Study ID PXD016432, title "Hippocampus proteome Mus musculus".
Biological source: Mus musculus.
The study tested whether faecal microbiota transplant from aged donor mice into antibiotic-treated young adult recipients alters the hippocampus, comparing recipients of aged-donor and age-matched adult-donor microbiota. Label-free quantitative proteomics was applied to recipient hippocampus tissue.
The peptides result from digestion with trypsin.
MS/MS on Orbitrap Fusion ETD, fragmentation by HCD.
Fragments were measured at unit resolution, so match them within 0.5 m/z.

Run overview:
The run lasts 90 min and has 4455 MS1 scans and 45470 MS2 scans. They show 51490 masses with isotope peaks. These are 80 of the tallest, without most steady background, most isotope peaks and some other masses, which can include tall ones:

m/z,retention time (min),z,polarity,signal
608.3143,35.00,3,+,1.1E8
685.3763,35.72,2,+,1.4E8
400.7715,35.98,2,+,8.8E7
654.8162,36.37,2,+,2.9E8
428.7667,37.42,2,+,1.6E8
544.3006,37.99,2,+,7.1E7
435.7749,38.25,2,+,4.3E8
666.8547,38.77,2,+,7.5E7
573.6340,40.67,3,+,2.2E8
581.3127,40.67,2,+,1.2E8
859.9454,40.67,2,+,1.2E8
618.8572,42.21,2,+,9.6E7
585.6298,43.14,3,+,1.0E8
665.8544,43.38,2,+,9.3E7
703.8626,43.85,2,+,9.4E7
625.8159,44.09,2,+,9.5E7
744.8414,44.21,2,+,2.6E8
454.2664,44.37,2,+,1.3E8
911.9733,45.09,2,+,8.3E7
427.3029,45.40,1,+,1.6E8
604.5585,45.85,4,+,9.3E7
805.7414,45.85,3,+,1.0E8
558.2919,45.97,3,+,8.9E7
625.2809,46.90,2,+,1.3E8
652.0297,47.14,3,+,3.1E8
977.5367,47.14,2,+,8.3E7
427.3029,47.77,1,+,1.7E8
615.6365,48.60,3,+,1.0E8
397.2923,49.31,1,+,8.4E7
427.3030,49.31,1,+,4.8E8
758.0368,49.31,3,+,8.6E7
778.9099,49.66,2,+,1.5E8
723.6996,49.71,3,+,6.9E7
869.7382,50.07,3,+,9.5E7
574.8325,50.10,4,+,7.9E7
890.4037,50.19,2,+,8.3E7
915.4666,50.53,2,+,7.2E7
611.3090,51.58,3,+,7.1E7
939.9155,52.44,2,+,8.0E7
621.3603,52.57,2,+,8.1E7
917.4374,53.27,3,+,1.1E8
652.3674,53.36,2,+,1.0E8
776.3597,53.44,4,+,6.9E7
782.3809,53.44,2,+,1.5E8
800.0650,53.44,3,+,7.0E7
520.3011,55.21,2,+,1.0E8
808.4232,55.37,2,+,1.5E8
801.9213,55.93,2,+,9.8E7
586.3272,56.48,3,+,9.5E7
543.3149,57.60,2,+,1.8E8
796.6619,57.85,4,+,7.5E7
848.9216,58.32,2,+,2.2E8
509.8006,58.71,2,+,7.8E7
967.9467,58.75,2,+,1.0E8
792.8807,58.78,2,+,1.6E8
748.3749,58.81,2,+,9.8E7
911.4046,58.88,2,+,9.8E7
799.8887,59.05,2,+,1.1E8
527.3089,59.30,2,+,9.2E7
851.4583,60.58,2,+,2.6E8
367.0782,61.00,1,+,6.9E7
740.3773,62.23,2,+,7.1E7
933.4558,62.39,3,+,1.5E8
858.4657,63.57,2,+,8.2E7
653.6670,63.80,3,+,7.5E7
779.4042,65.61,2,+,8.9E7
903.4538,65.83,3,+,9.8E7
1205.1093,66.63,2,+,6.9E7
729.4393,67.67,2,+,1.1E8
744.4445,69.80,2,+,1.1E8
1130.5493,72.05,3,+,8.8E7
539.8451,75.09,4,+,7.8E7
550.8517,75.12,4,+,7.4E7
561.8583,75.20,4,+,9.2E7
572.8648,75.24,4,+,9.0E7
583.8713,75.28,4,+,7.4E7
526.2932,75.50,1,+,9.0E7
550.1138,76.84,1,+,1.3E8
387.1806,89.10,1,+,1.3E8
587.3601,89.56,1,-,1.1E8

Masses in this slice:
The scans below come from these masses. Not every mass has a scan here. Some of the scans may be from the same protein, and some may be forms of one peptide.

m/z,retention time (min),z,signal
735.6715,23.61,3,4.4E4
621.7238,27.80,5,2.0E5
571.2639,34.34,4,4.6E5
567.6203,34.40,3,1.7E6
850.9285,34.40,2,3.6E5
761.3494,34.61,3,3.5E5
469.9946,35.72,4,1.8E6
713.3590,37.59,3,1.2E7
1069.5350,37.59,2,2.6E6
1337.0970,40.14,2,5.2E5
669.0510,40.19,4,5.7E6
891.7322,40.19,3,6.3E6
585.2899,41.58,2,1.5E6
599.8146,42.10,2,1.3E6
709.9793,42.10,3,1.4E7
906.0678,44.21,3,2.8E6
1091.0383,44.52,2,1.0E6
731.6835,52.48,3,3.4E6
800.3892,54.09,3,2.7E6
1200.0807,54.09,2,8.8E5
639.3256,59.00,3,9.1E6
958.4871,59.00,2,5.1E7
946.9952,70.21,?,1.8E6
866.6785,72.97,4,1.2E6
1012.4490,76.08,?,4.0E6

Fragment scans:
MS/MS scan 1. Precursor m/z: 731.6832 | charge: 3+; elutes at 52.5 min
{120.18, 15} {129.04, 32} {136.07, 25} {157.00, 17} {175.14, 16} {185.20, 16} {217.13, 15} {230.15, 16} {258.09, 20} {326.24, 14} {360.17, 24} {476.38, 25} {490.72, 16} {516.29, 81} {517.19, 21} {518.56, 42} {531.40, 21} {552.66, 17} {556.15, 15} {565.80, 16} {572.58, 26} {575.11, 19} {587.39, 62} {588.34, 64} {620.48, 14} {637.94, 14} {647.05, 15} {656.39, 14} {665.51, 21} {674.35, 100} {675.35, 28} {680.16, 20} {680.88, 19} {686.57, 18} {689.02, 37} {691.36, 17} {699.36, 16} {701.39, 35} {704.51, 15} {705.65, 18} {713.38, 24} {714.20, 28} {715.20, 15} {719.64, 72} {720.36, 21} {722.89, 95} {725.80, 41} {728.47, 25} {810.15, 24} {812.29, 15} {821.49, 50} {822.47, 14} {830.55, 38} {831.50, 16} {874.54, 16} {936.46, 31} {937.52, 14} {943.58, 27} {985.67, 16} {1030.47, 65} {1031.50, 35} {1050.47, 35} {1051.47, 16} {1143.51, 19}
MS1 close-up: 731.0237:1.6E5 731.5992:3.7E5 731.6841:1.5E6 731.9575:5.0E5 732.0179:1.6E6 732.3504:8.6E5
Peak labels: y1 +R 175.14, y3 +AN 360.17, y5 +GV 516.29, y6 +A 587.39, y7 +S 674.35, y8 +F 821.49, y9 +D 936.46, y10 +N 1050.47, b2 +[+43.0058]-LT 258.09, b6 728.47, b9 +TSN 1030.47, b10 +I 1143.51, y7-H2O 656.39, b11-H2O++ 620.48, b15-H2O++ 830.55, a1 129.04, a2 or y4++ 230.15, precursor-H2O+++ 725.80, immonium F 120.18, y5 isotope 517.19, y7 isotope 675.35, y8 isotope 822.47, y9 isotope 937.52, b9 isotope 1031.50, y10 isotope 1051.47
Candidate sequences: {"[+43.0058]-LTGFHETSNINDFSAGVANR": "75%"}
Protein: Glutamine synthetase (Glul, P15105), if the peptide is right

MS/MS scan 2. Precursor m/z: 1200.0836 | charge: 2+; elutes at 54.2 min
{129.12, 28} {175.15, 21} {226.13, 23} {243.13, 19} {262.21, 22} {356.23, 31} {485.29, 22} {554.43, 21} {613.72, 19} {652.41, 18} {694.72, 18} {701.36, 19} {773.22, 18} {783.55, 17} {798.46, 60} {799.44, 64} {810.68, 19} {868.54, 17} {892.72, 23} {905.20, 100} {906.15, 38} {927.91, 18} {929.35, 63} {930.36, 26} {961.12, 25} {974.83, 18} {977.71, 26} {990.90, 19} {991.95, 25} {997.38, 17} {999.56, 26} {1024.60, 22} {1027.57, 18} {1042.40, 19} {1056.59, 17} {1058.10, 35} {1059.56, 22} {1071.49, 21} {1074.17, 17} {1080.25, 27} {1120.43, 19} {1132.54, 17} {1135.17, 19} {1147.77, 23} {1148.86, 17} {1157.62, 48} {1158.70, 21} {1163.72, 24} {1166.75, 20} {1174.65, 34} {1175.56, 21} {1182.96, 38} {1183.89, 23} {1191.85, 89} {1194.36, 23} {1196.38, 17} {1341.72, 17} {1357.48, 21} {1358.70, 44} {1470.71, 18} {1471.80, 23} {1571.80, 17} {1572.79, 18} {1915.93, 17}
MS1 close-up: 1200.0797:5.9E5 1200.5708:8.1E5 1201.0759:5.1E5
Peak labels: y2 +DK 262.21, y4 +YE 554.43, y5 +F 701.36, y6 +P 798.46, y8 +EM 1058.10, y9 +V 1157.62, y11 +AE 1357.48, y13 +TI 1571.80, b2 +NK 243.13, b3 +L 356.23, b4 +E 485.29, b11 1042.40, b14 +AEV 1341.72, y1-H2O 129.12, b2-NH3 226.13, b7-H2O 652.41, b11-H2O 1024.60, y7 or b10 929.35, y12 or b15 1470.71, precursor-NH3++ 1191.85, y9 isotope 1158.70, y13 isotope 1572.79
Candidate sequences: {"NKLEGAGSATIAEVEMPFYEDK": "90%"}
Protein: Microtubule-associated protein 2 (Map2, P20357)

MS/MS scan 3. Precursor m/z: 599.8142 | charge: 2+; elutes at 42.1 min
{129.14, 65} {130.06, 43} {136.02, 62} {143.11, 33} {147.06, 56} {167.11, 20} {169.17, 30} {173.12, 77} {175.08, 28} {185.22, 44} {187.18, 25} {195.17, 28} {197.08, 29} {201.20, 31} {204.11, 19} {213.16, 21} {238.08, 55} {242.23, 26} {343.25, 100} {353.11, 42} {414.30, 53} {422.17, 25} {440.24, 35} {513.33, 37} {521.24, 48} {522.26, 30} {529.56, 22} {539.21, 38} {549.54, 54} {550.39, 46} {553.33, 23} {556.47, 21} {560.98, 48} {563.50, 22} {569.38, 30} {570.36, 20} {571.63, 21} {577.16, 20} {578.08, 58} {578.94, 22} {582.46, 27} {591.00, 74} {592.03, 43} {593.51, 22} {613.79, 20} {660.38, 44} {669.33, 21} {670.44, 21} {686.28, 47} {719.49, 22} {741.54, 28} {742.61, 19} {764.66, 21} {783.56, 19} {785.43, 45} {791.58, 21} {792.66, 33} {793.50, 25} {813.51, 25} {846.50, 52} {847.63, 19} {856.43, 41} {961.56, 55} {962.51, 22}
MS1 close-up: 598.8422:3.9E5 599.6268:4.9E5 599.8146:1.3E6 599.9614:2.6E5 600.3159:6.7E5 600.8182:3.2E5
Peak labels: y1 +K 147.06, y3 +PV 343.25, y4 +A 414.30, y5 +V 513.33, y6 +F 660.38, y8 +SV 846.50, y9 +D 961.56, b2 +[+43.0058]-GH 238.08, b3 +D 353.11, b4 +S 440.24, b5 +V 539.21, b6 +F 686.28, b7 +V 785.43, b8 +A 856.43, y1-H2O 129.14, b4-H2O 422.17, b5-H2O 521.24, precursor-H2O++ 591.00, y8 isotope 847.63, y9 isotope 962.51
Candidate sequences: {"[+43.0058]-GHDSVFVAPVK": "90%"}
Protein: Microtubule-associated protein 6 (Map6, Q7TSJ2)

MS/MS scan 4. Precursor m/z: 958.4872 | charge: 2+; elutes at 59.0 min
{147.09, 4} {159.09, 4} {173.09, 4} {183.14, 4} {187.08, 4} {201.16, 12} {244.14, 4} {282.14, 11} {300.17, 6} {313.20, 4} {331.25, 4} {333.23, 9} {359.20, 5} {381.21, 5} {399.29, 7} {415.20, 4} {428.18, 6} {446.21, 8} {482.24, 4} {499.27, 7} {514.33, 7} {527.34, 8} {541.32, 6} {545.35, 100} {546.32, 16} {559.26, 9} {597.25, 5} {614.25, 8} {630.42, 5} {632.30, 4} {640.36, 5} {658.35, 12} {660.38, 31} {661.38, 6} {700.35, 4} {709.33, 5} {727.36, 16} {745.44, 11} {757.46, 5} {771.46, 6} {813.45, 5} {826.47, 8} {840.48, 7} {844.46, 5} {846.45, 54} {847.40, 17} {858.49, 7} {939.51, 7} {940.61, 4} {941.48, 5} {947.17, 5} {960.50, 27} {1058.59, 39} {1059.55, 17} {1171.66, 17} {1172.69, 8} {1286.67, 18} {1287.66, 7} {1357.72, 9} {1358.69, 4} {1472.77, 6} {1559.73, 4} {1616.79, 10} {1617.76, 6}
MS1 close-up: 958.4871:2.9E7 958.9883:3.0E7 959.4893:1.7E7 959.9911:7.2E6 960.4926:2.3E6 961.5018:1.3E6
Peak labels: y1 +K 147.09, y3 +SV 333.23, y5 +PD 545.35, y6 +D 660.38, y7 +W 846.45, y9 +VI 1058.59, y10 +L 1171.66, y11 +D 1286.67, y12 +A 1357.72, y13 +D 1472.77, y14 +S 1559.73, y15 +G 1616.79, b2 +IS 201.16, b3 +V 300.17, b6 +GSD 559.26, b7 +A 630.42, b8 +D 745.44, b9 +L 858.49, y5-H2O 527.34, y8-H2O 941.48, y14-H2O++ 771.46, b2-H2O 183.14, b3-H2O 282.14, b6-H2O 541.32, b8-H2O 727.36, b9-H2O 840.48, b10-H2O 939.51, a2 173.09, immonium W 159.09, y5 isotope 546.32, y6 isotope 661.38, y7 isotope 847.40, b10-H2O isotope 940.61, y9 isotope 1059.55, y10 isotope 1172.69, y11 isotope 1287.66, y12 isotope 1358.69, y15 isotope 1617.76
Candidate sequences: {"ISVGSDADLVIWDPDSVK": "99%"}
Protein: Dihydropyrimidinase-related protein 2 (Dpysl2, O08553)

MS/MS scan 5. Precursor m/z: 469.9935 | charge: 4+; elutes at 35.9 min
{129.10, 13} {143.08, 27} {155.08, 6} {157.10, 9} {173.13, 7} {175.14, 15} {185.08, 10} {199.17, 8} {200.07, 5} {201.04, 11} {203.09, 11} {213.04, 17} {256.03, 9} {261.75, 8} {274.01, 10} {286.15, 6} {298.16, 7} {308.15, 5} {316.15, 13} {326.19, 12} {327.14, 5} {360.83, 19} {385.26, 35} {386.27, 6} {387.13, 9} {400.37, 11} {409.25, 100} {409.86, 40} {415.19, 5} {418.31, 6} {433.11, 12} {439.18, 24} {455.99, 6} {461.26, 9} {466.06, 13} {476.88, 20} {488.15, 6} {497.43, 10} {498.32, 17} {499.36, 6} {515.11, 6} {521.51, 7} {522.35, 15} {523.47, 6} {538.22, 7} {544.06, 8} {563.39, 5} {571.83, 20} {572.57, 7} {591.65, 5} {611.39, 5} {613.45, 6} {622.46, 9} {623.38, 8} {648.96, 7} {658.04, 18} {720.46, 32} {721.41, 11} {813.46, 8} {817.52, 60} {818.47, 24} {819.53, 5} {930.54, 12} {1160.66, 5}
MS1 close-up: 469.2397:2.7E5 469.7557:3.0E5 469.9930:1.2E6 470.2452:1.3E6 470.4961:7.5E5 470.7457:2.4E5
Peak labels: y1 +R 175.14, y3 +PI 385.26, y4 +H 522.35, y4++ 261.75, y5 +T 623.38, y6 +P 720.46, y6++ 360.83, y7 +P 817.52, y7++ 409.25, y8 +L 930.54, y8++ 466.06, y10 +TE 1160.66, b1 +[+57.0215]-A 129.10, b8++ 409.86, y1-H2O 157.10, y10-H2O++ 571.83, y3 isotope 386.27, y4 isotope 523.47, y6 isotope 721.41
Candidate sequences: {"[+57.0215]-AASDIAMTELPPTHPIR": "60%", "AASDIAM[+57.0215]TELPPTHPIR": "10%"}
The peaks do not settle the modification site.
Protein: 14-3-3 protein epsilon (Ywhae, P62259), if the peptide is right

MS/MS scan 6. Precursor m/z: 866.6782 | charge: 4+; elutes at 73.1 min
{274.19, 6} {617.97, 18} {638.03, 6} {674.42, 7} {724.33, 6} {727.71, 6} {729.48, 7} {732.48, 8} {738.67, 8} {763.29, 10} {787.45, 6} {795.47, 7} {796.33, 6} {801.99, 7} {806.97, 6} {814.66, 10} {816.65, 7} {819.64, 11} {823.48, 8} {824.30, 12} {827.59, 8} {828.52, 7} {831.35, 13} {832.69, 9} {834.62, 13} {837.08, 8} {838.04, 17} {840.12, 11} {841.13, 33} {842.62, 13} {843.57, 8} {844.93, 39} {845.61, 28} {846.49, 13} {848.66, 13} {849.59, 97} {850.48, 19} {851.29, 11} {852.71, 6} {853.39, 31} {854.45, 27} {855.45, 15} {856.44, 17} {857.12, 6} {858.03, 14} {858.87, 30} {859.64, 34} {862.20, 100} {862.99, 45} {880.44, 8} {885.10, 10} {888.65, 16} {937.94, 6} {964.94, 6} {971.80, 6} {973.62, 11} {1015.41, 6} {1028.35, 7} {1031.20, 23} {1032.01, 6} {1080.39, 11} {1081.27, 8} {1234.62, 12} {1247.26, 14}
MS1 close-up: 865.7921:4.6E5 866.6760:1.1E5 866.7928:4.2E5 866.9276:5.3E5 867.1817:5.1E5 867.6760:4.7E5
Peak labels: y7 862.20, y11++ 674.42, y14++ +SVQ 831.35, y15++ +N 888.65, y16++ +V 937.94, y17++ +A 973.62, y18++ +D 1031.20, y19++ +V 1080.39, y22++ +GFE 1247.26, b3 +AAM 274.19, b10 1028.35, b15++ 795.47, b16++ +V 844.93, b8-NH3 841.13
Candidate sequences: {"AAMFPLQVLGFEVDAVNSVQFSNHTGYAHWK": "99%"}
Protein: Pyridoxal kinase (Pdxk, Q8K183)

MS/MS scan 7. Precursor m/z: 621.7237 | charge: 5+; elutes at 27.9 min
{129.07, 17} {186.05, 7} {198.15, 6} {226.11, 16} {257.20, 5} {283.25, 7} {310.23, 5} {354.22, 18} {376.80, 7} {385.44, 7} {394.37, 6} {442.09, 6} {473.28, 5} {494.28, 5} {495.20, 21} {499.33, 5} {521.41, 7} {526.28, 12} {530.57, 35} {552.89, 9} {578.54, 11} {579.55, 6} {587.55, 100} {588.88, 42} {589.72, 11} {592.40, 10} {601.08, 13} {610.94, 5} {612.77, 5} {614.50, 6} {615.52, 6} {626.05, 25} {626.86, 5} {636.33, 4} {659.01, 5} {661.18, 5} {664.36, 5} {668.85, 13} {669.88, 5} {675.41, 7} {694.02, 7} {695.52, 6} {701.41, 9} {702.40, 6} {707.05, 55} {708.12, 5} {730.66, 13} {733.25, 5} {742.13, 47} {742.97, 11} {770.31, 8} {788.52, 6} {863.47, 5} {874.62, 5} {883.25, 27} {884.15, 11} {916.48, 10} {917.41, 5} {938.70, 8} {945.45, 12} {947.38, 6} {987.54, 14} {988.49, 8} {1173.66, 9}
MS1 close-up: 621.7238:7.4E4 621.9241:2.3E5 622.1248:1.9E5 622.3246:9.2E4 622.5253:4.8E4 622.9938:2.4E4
Peak labels: y8 863.47, y11 +PGR 1173.66, y11++ 587.55, y14++ +PPD 742.13, y14+++ 495.20, y17++ +PGK 883.25, y17+++ 588.88, y18++ +Q 947.38, y20+++ +PQ 707.05, y21+++ +A 730.66, b2 +KQ 257.20, b4 +EL 499.33, b5 +D 614.50, b6 +S 701.41, b7 +S 788.52, b8 +Q 916.48, b9 +A 987.54, b9++ 494.28, b7-H2O 770.31, y1-H2O or b2++ 129.07, b8 isotope 917.41, b9 isotope 988.49
Candidate sequences: {"KQELDSSQAPQQPGKPPDPGRPPQHGLSK": "90%"}
Protein: Protein piccolo (Pclo, Q9QYX7)

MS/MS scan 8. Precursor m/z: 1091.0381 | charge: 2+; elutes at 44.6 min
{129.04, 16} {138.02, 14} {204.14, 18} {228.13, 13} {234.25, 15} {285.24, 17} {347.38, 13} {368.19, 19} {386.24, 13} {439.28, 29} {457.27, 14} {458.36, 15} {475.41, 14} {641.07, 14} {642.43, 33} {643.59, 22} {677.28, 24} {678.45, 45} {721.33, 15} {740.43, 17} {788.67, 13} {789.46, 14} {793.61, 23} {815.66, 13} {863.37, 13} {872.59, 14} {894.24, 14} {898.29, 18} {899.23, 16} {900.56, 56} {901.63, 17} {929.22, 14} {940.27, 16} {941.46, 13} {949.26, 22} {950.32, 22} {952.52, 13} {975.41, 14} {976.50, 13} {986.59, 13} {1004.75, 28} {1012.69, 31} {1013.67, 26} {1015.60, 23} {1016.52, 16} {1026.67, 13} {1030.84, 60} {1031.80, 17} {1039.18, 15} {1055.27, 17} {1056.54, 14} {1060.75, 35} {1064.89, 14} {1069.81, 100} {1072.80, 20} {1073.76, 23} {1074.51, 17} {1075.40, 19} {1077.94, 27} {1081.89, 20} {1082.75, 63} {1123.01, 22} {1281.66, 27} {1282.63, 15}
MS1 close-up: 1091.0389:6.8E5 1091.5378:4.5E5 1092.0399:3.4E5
Peak labels: y2 +SK 234.25, y3 +L 347.38, y4 +Q 475.41, y8 900.56, y9 +D 1015.60, y17++ 949.26, b2 +[+43.0058]-LQ 285.24, b3 +T 386.24, b4 +A 457.27, b11 1281.66, y4-NH3 458.36, b3-H2O 368.19, b4-H2O 439.28, b6-NH3 642.43, a1 or y1-H2O 129.04, precursor-H2O++ 1081.89, y8 isotope 901.63, y9 isotope 1016.52, b11 isotope 1282.63
Candidate sequences: {"[+43.0058]-LQTASDESYKDPTNIQLSK": "85%"}
Protein: a variant or close relative of Spectrin alpha chain, non-erythrocytic 1 (Sptan1, P16546)

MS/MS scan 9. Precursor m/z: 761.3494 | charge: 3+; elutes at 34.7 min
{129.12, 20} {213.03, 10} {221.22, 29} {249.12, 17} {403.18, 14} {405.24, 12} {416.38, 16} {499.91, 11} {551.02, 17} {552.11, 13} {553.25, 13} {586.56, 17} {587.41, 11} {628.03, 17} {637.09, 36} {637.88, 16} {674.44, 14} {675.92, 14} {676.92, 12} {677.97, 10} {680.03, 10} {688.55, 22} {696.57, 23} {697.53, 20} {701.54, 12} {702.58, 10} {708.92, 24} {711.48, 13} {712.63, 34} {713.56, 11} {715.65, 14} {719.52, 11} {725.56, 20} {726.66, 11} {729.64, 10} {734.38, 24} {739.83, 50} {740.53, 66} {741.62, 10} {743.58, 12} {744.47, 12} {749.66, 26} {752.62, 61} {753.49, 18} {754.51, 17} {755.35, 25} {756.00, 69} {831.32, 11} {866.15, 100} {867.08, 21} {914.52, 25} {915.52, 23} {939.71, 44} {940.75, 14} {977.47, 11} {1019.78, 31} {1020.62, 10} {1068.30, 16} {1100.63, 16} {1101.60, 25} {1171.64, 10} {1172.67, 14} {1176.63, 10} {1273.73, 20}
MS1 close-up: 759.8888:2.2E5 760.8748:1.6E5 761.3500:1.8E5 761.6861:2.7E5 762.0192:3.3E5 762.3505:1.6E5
Peak labels: y6 674.44, y10 1176.63, y12++ +SK 696.57, y15++ +PIE 866.15, y16++ +F 939.71, y17++ +C[+57.0215] 1019.78, b3 +M[+15.9949]PC[+57.0215] 405.24, y1-H2O 129.12, a6 734.38, y18+++ or b18+++ 712.63, y18++ or b18++ 1068.30, precursor-H2O+++ 755.35
Candidate sequences: {"M[+15.9949]PC[+57.0215]FPIESKEEEDKAEQAK": "90%"}
Protein: Microtubule-associated protein 2 (Map2, P20357)

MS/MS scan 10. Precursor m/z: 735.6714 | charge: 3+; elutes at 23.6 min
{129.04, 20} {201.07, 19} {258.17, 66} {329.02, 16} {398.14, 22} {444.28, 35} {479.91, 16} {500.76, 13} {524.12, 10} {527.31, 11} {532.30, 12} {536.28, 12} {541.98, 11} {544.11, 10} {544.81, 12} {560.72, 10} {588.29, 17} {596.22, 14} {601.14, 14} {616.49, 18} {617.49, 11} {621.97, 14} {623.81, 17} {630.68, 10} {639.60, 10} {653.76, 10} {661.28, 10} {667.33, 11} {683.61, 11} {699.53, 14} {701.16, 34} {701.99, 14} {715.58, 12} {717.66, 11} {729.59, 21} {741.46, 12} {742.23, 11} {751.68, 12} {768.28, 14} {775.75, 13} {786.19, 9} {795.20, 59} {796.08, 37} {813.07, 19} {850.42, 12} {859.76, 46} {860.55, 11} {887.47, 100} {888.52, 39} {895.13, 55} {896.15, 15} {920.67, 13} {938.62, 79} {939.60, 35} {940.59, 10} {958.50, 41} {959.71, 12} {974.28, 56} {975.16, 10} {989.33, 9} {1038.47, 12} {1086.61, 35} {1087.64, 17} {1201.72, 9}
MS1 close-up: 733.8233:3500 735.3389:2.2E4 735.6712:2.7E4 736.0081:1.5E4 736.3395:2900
Peak labels: y5 532.30, y6 +E 661.28, y8 +PE 887.47, y8++ 444.28, y9 +A 958.50, y9++ 479.91, y11 +GA 1086.61, y12 +D 1201.72, y15++ +GAA 701.16, y16++ +T 751.68, y17++ +S 795.20, y18++ +E 859.76, y19++ +A 895.13, y20++ +S 938.62, y21++ +A 974.28, y22++ +E 1038.47, b2 +AG 129.04, b3 +E 258.17, b4 +A 329.02, b15++ 623.81, y18-H2O++ 850.42, b5-H2O 398.14, b14++ or a7 588.29, precursor-H2O+++ 729.59, y8 isotope 888.52, y11 isotope 1087.64
Candidate sequences: {"AGEASAESTGAADGAAPEEGEAKK at M+1": "90%"}
Protein: Brain acid soluble protein 1 (Basp1, Q91XV3)

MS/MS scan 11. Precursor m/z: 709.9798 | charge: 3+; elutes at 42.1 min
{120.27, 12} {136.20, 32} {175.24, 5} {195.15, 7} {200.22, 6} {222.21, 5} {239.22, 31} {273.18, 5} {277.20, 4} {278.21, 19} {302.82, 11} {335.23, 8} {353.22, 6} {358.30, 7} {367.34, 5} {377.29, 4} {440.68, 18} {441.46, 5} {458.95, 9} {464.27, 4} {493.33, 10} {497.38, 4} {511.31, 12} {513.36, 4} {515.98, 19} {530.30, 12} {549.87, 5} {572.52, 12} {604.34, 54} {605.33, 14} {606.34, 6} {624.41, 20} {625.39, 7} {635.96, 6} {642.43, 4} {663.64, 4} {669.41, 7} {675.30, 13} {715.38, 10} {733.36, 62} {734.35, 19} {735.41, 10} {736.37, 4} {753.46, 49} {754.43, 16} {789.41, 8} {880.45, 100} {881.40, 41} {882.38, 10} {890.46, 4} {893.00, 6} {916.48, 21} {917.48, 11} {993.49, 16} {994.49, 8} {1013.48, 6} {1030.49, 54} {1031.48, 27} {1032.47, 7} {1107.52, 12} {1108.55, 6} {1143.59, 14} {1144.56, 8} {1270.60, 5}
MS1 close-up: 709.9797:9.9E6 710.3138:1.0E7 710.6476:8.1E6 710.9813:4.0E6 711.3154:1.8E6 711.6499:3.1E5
Peak labels: y1 +R 175.24, y2 +C[+57.0215] 335.23, y3 +E 464.27, y8++ 549.87, b2 +TH 239.22, b3 +N 353.22, b5 +SA 511.31, b6 +L 624.41, b7 +E 753.46, b7++ 377.29, b8 +Y 916.48, b8++ 458.95, b9 +N 1030.49, b9++ 515.98, b10 +I 1143.59, b10++ 572.52, b9-NH3 1013.48, b5-H2O or y7++ 493.33, immonium Y 136.20, b6 isotope 625.39, b7 isotope 754.43, b8 isotope 917.48, b9 isotope 1031.48, b10 isotope 1144.56
Candidate sequences: {"THNSALEYNIFEGM[+57.0215]EC[+57.0215]R": "65%", "THNSALEYNIFE[+57.0215]GMEC[+57.0215]R": "10%"}
The peaks do not settle the modification site.
Protein: Dihydropyrimidinase-related protein 2 (Dpysl2, O08553), if the peptide is right

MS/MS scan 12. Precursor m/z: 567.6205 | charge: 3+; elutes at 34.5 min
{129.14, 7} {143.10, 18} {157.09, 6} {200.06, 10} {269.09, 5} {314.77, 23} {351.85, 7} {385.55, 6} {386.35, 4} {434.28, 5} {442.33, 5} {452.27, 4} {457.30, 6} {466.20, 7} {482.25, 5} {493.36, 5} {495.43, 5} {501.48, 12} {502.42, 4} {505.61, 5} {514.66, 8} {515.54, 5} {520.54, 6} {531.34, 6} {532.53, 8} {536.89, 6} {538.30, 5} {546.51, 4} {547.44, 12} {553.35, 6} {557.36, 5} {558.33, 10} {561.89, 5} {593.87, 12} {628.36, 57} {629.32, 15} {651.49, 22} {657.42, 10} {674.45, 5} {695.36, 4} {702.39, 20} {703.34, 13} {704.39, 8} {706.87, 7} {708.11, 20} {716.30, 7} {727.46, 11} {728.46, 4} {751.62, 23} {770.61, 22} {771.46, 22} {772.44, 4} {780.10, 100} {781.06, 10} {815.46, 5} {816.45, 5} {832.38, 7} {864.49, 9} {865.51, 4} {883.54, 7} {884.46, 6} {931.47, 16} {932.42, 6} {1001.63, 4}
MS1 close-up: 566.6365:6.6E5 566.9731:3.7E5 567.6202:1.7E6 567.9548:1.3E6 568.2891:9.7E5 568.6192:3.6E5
Peak labels: y6 531.34, y7 +P 628.36, y7++ 314.77, y8 +V 727.46, y9 +H 864.49, y10 +H 1001.63, y10++ 501.48, y11++ +A 536.89, y12++ +N 593.87, y13++ +D 651.49, y14++ +L 708.11, y15++ +S 751.62, y16++ +G 780.10, b1 +[+43.0058]-V 143.10, b2 +G 200.06, y1-H2O 129.14, y5-NH3 457.30, y9 isotope 865.51
Candidate sequences: {"[+43.0058]-VGSLDNAHHVPGGGNVK": "85%"}
Protein: Microtubule-associated protein 2 (Map2, P20357)

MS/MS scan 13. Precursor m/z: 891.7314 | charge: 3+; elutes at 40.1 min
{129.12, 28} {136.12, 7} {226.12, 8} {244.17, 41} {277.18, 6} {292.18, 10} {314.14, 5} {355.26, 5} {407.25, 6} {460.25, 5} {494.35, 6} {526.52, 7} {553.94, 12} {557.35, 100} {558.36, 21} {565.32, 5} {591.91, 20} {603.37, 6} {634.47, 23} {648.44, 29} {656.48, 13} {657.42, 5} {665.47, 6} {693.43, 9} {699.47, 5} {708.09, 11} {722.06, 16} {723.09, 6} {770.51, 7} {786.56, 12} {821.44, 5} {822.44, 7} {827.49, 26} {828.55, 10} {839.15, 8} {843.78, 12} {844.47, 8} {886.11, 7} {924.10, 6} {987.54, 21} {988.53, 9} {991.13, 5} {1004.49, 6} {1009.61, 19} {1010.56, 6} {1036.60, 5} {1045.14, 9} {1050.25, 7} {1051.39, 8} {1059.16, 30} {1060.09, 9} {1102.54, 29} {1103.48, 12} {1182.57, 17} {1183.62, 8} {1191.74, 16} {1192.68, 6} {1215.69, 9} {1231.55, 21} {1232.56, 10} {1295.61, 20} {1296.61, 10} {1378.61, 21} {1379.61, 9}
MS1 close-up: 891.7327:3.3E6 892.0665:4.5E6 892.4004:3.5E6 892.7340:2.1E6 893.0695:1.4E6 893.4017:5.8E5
Peak labels: y2 +PK 244.17, y4 +SE 460.25, y5 +P 557.35, y6 +V 656.48, y7 +N 770.51, y8 +G 827.49, y9 +C[+57.0215] 987.54, y10 +D 1102.54, y11 +E 1231.55, y12 +F 1378.61, y17++ 991.13, y21++ 1191.74, b2 +YK 292.18, b3 +D 407.25, b5 +SA 565.32, b6 +Q 693.43, b7 +K 821.44, b9 +DD 1051.39, b9++ 526.52, b10 +M 1182.57, b10++ 591.91, b11 +I 1295.61, b11++ 648.44, b12++ +F 722.06, b13++ +E 786.56, b14++ +D 843.78, b15++ +C[+57.0215] 924.10, b17++ +GN 1009.61, b18++ +V 1059.16, b21++ +PSE 1215.69, y1-H2O 129.12, y2-H2O 226.12, y3-H2O 355.26, a6 665.47, precursor-H2O+++ 886.11, y5 isotope 558.36, y6 isotope 657.42, y8 isotope 828.55, y9 isotope 988.53, y10 isotope 1103.48, b10 isotope 1183.62, y11 isotope 1232.56, b11 isotope 1296.61, y12 isotope 1379.61
Candidate sequences: {"YKDSAQKDDMIFEDC[+57.0215]GNVPSEPK": "99%"}
Protein: Sodium/potassium-transporting ATPase subunit beta-1 (Atp1b1, P14094)

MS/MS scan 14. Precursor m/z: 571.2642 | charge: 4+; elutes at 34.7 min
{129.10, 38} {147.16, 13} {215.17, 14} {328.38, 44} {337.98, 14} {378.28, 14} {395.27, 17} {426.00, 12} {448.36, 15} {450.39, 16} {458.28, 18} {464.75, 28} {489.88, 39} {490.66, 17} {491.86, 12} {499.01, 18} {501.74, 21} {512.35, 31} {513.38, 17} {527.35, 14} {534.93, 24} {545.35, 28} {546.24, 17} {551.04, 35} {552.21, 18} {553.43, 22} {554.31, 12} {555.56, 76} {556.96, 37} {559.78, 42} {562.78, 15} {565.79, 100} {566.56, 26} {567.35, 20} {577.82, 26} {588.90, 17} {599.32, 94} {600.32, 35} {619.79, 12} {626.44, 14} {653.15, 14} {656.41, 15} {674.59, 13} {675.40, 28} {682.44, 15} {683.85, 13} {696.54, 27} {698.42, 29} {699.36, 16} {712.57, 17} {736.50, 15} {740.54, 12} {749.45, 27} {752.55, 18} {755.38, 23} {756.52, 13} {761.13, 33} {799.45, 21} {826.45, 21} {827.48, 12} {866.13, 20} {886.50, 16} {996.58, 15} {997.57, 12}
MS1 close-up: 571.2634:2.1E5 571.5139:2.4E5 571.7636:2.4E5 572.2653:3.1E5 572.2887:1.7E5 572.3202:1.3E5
Peak labels: y1 +K 147.16, y7++ 395.27, y10++ +EEE 588.90, y11++ +K 653.15, y12++ +S 696.54, y13++ +E 761.13, y15++ +PI 866.13, y15+++ 577.82, b8++ 489.88, y1-H2O 129.10, y6-H2O 656.41
Candidate sequences: {"M[+15.9949]PC[+57.0215]FPIESKEEEDKAEQAK": "98%"}
Protein: Microtubule-associated protein 2 (Map2, P20357)

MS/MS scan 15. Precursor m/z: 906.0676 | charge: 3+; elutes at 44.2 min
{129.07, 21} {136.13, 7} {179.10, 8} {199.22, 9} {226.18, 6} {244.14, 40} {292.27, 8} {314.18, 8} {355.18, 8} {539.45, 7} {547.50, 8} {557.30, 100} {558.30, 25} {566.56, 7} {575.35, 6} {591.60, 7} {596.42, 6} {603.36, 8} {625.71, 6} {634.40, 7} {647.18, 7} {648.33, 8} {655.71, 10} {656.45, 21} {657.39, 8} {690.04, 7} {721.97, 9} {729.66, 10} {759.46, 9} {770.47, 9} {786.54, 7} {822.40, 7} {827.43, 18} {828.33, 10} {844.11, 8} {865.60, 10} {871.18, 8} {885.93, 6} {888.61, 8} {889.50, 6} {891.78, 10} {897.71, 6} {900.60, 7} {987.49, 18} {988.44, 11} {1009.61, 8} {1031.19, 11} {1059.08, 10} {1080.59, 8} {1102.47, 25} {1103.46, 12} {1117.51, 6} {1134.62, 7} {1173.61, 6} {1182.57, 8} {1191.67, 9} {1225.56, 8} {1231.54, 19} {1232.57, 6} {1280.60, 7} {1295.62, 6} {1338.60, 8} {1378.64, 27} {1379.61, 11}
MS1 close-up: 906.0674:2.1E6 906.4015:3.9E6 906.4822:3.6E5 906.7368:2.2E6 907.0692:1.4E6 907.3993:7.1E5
Peak labels: y2 +PK 244.14, y5 +PSE 557.30, y6 +V 656.45, y7 +N 770.47, y8 +G 827.43, y9 +C[+57.0215] 987.49, y10 +D 1102.47, y11 +E 1231.54, y12 +F 1378.64, y12++ 690.04, y21++ 1191.67, b10 1225.56, b11 +I 1338.60, b14++ +FED 865.60, b17++ +C[+57.0215]GN 1031.19, b18++ +V 1080.59, y1-H2O 129.07, y2-H2O 226.18, y3-H2O 355.18, y21-H2O++ 1182.57, a1 179.10, immonium Y 136.13, y5 isotope 558.30, y6 isotope 657.39, y8 isotope 828.33, y9 isotope 988.44, y10 isotope 1103.46, y11 isotope 1232.57, y12 isotope 1379.61
Candidate sequences: {"[+43.0058]-YKDSAQKDDMIFEDC[+57.0215]GNVPSEPK": "25%"}
Protein: Sodium/potassium-transporting ATPase subunit beta-1 (Atp1b1, P14094), if the peptide is right

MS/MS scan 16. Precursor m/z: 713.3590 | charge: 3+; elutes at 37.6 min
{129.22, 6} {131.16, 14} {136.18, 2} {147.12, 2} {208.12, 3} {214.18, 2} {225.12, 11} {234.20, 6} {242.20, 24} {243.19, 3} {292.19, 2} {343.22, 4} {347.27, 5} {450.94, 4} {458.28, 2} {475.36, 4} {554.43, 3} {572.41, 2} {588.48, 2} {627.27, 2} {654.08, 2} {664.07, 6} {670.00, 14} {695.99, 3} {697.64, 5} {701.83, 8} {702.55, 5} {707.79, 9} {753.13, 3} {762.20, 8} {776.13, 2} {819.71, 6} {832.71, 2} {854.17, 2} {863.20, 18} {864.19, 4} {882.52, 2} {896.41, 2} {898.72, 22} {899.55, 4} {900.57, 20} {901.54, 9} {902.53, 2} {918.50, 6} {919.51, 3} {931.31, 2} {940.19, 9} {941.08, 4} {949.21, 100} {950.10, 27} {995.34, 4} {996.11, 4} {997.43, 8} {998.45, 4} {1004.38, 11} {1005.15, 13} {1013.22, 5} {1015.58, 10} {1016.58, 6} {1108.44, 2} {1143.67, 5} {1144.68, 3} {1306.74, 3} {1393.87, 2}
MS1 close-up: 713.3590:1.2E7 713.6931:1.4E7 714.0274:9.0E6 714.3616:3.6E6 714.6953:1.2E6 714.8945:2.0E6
Against scan 8, this peptide measures about 43.01 Da lighter. Shared peaks include that scan's y2, y3, y4, y8, y9 and y17++. Shifted by that mass: scan 8's b2 to 242.20, b3 to 343.22.
Peak labels: y1 +K 147.12, y2 +S 234.20, y3 +L 347.27, y4 +Q 475.36, y5 +I 588.48, y6 +N 702.55, y8 +PT 900.57, y8++ 450.94, y9 +D 1015.58, y10 +K 1143.67, y11 +Y 1306.74, y11++ 654.08, y12 +S 1393.87, y12++ 697.64, y13++ +E 762.20, y14++ +D 819.71, y15++ +S 863.20, y16++ +A 898.72, y17++ +T 949.21, y18++ +Q 1013.22, b2 +LQ 242.20, b3 +T 343.22, b9 995.34, b14++ 776.13, y1-H2O 129.22, y17-H2O++ 940.19, b2-NH3 225.12, a2 214.18, y18-H2O++ or y18-NH3++ 1004.38, precursor-H2O+++ 707.79, immonium Y 136.18, y8 isotope 901.54, y9 isotope 1016.58, y10 isotope 1144.68
Candidate sequences: {"LQTASDESYKDPTNIQLSK": "99%"}
Protein: a variant or close relative of Spectrin alpha chain, non-erythrocytic 1 (Sptan1, P16546)

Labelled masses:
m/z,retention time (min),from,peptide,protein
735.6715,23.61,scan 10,AGEASAESTGAADGAAPEEGEAKK at M+1,Basp1
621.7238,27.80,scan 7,KQELDSSQAPQQPGKPPDPGRPPQHGLSK,Pclo
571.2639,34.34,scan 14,M[+15.9949]PC[+57.0215]FPIESKEEEDKAEQAK,Map2
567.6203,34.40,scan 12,[+43.0058]-VGSLDNAHHVPGGGNVK,Map2
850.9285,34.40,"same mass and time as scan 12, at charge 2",[+43.0058]-VGSLDNAHHVPGGGNVK,Map2
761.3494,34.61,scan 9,M[+15.9949]PC[+57.0215]FPIESKEEEDKAEQAK,Map2
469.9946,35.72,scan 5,[+57.0215]-AASDIAMTELPPTHPIR (uncertain),"Ywhae, if the peptide is right"
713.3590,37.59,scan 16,LQTASDESYKDPTNIQLSK,a variant or close relative of Sptan1
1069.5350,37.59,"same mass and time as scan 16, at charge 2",LQTASDESYKDPTNIQLSK,a variant or close relative of Sptan1
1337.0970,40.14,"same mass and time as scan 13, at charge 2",YKDSAQKDDMIFEDC[+57.0215]GNVPSEPK,Atp1b1
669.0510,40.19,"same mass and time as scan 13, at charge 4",YKDSAQKDDMIFEDC[+57.0215]GNVPSEPK,Atp1b1
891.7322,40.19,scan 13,YKDSAQKDDMIFEDC[+57.0215]GNVPSEPK,Atp1b1
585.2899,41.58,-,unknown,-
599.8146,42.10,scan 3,[+43.0058]-GHDSVFVAPVK,Map6
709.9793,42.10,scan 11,THNSALEYNIFEGM[+57.0215]EC[+57.0215]R (uncertain),"Dpysl2, if the peptide is right"
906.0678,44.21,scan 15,[+43.0058]-YKDSAQKDDMIFEDC[+57.0215]GNVPSEPK (only a guess),"Atp1b1, if the peptide is right"
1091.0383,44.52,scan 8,[+43.0058]-LQTASDESYKDPTNIQLSK,a variant or close relative of Sptan1
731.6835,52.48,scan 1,[+43.0058]-LTGFHETSNINDFSAGVANR (uncertain),"Glul, if the peptide is right"
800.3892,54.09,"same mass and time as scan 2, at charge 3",NKLEGAGSATIAEVEMPFYEDK,Map2
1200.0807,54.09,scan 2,NKLEGAGSATIAEVEMPFYEDK,Map2
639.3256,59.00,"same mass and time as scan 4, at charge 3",ISVGSDADLVIWDPDSVK,Dpysl2
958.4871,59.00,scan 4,ISVGSDADLVIWDPDSVK,Dpysl2
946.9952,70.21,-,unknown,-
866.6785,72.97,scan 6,AAMFPLQVLGFEVDAVNSVQFSNHTGYAHWK,Pdxk
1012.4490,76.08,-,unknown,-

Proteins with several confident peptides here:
- Scans 2, 9, 12 and 14: 3 peptides of Microtubule-associated protein 2 (Map2, P20357). These scans cover residues 543-564, 757-775 and 1741-1757 of its 1828 residues.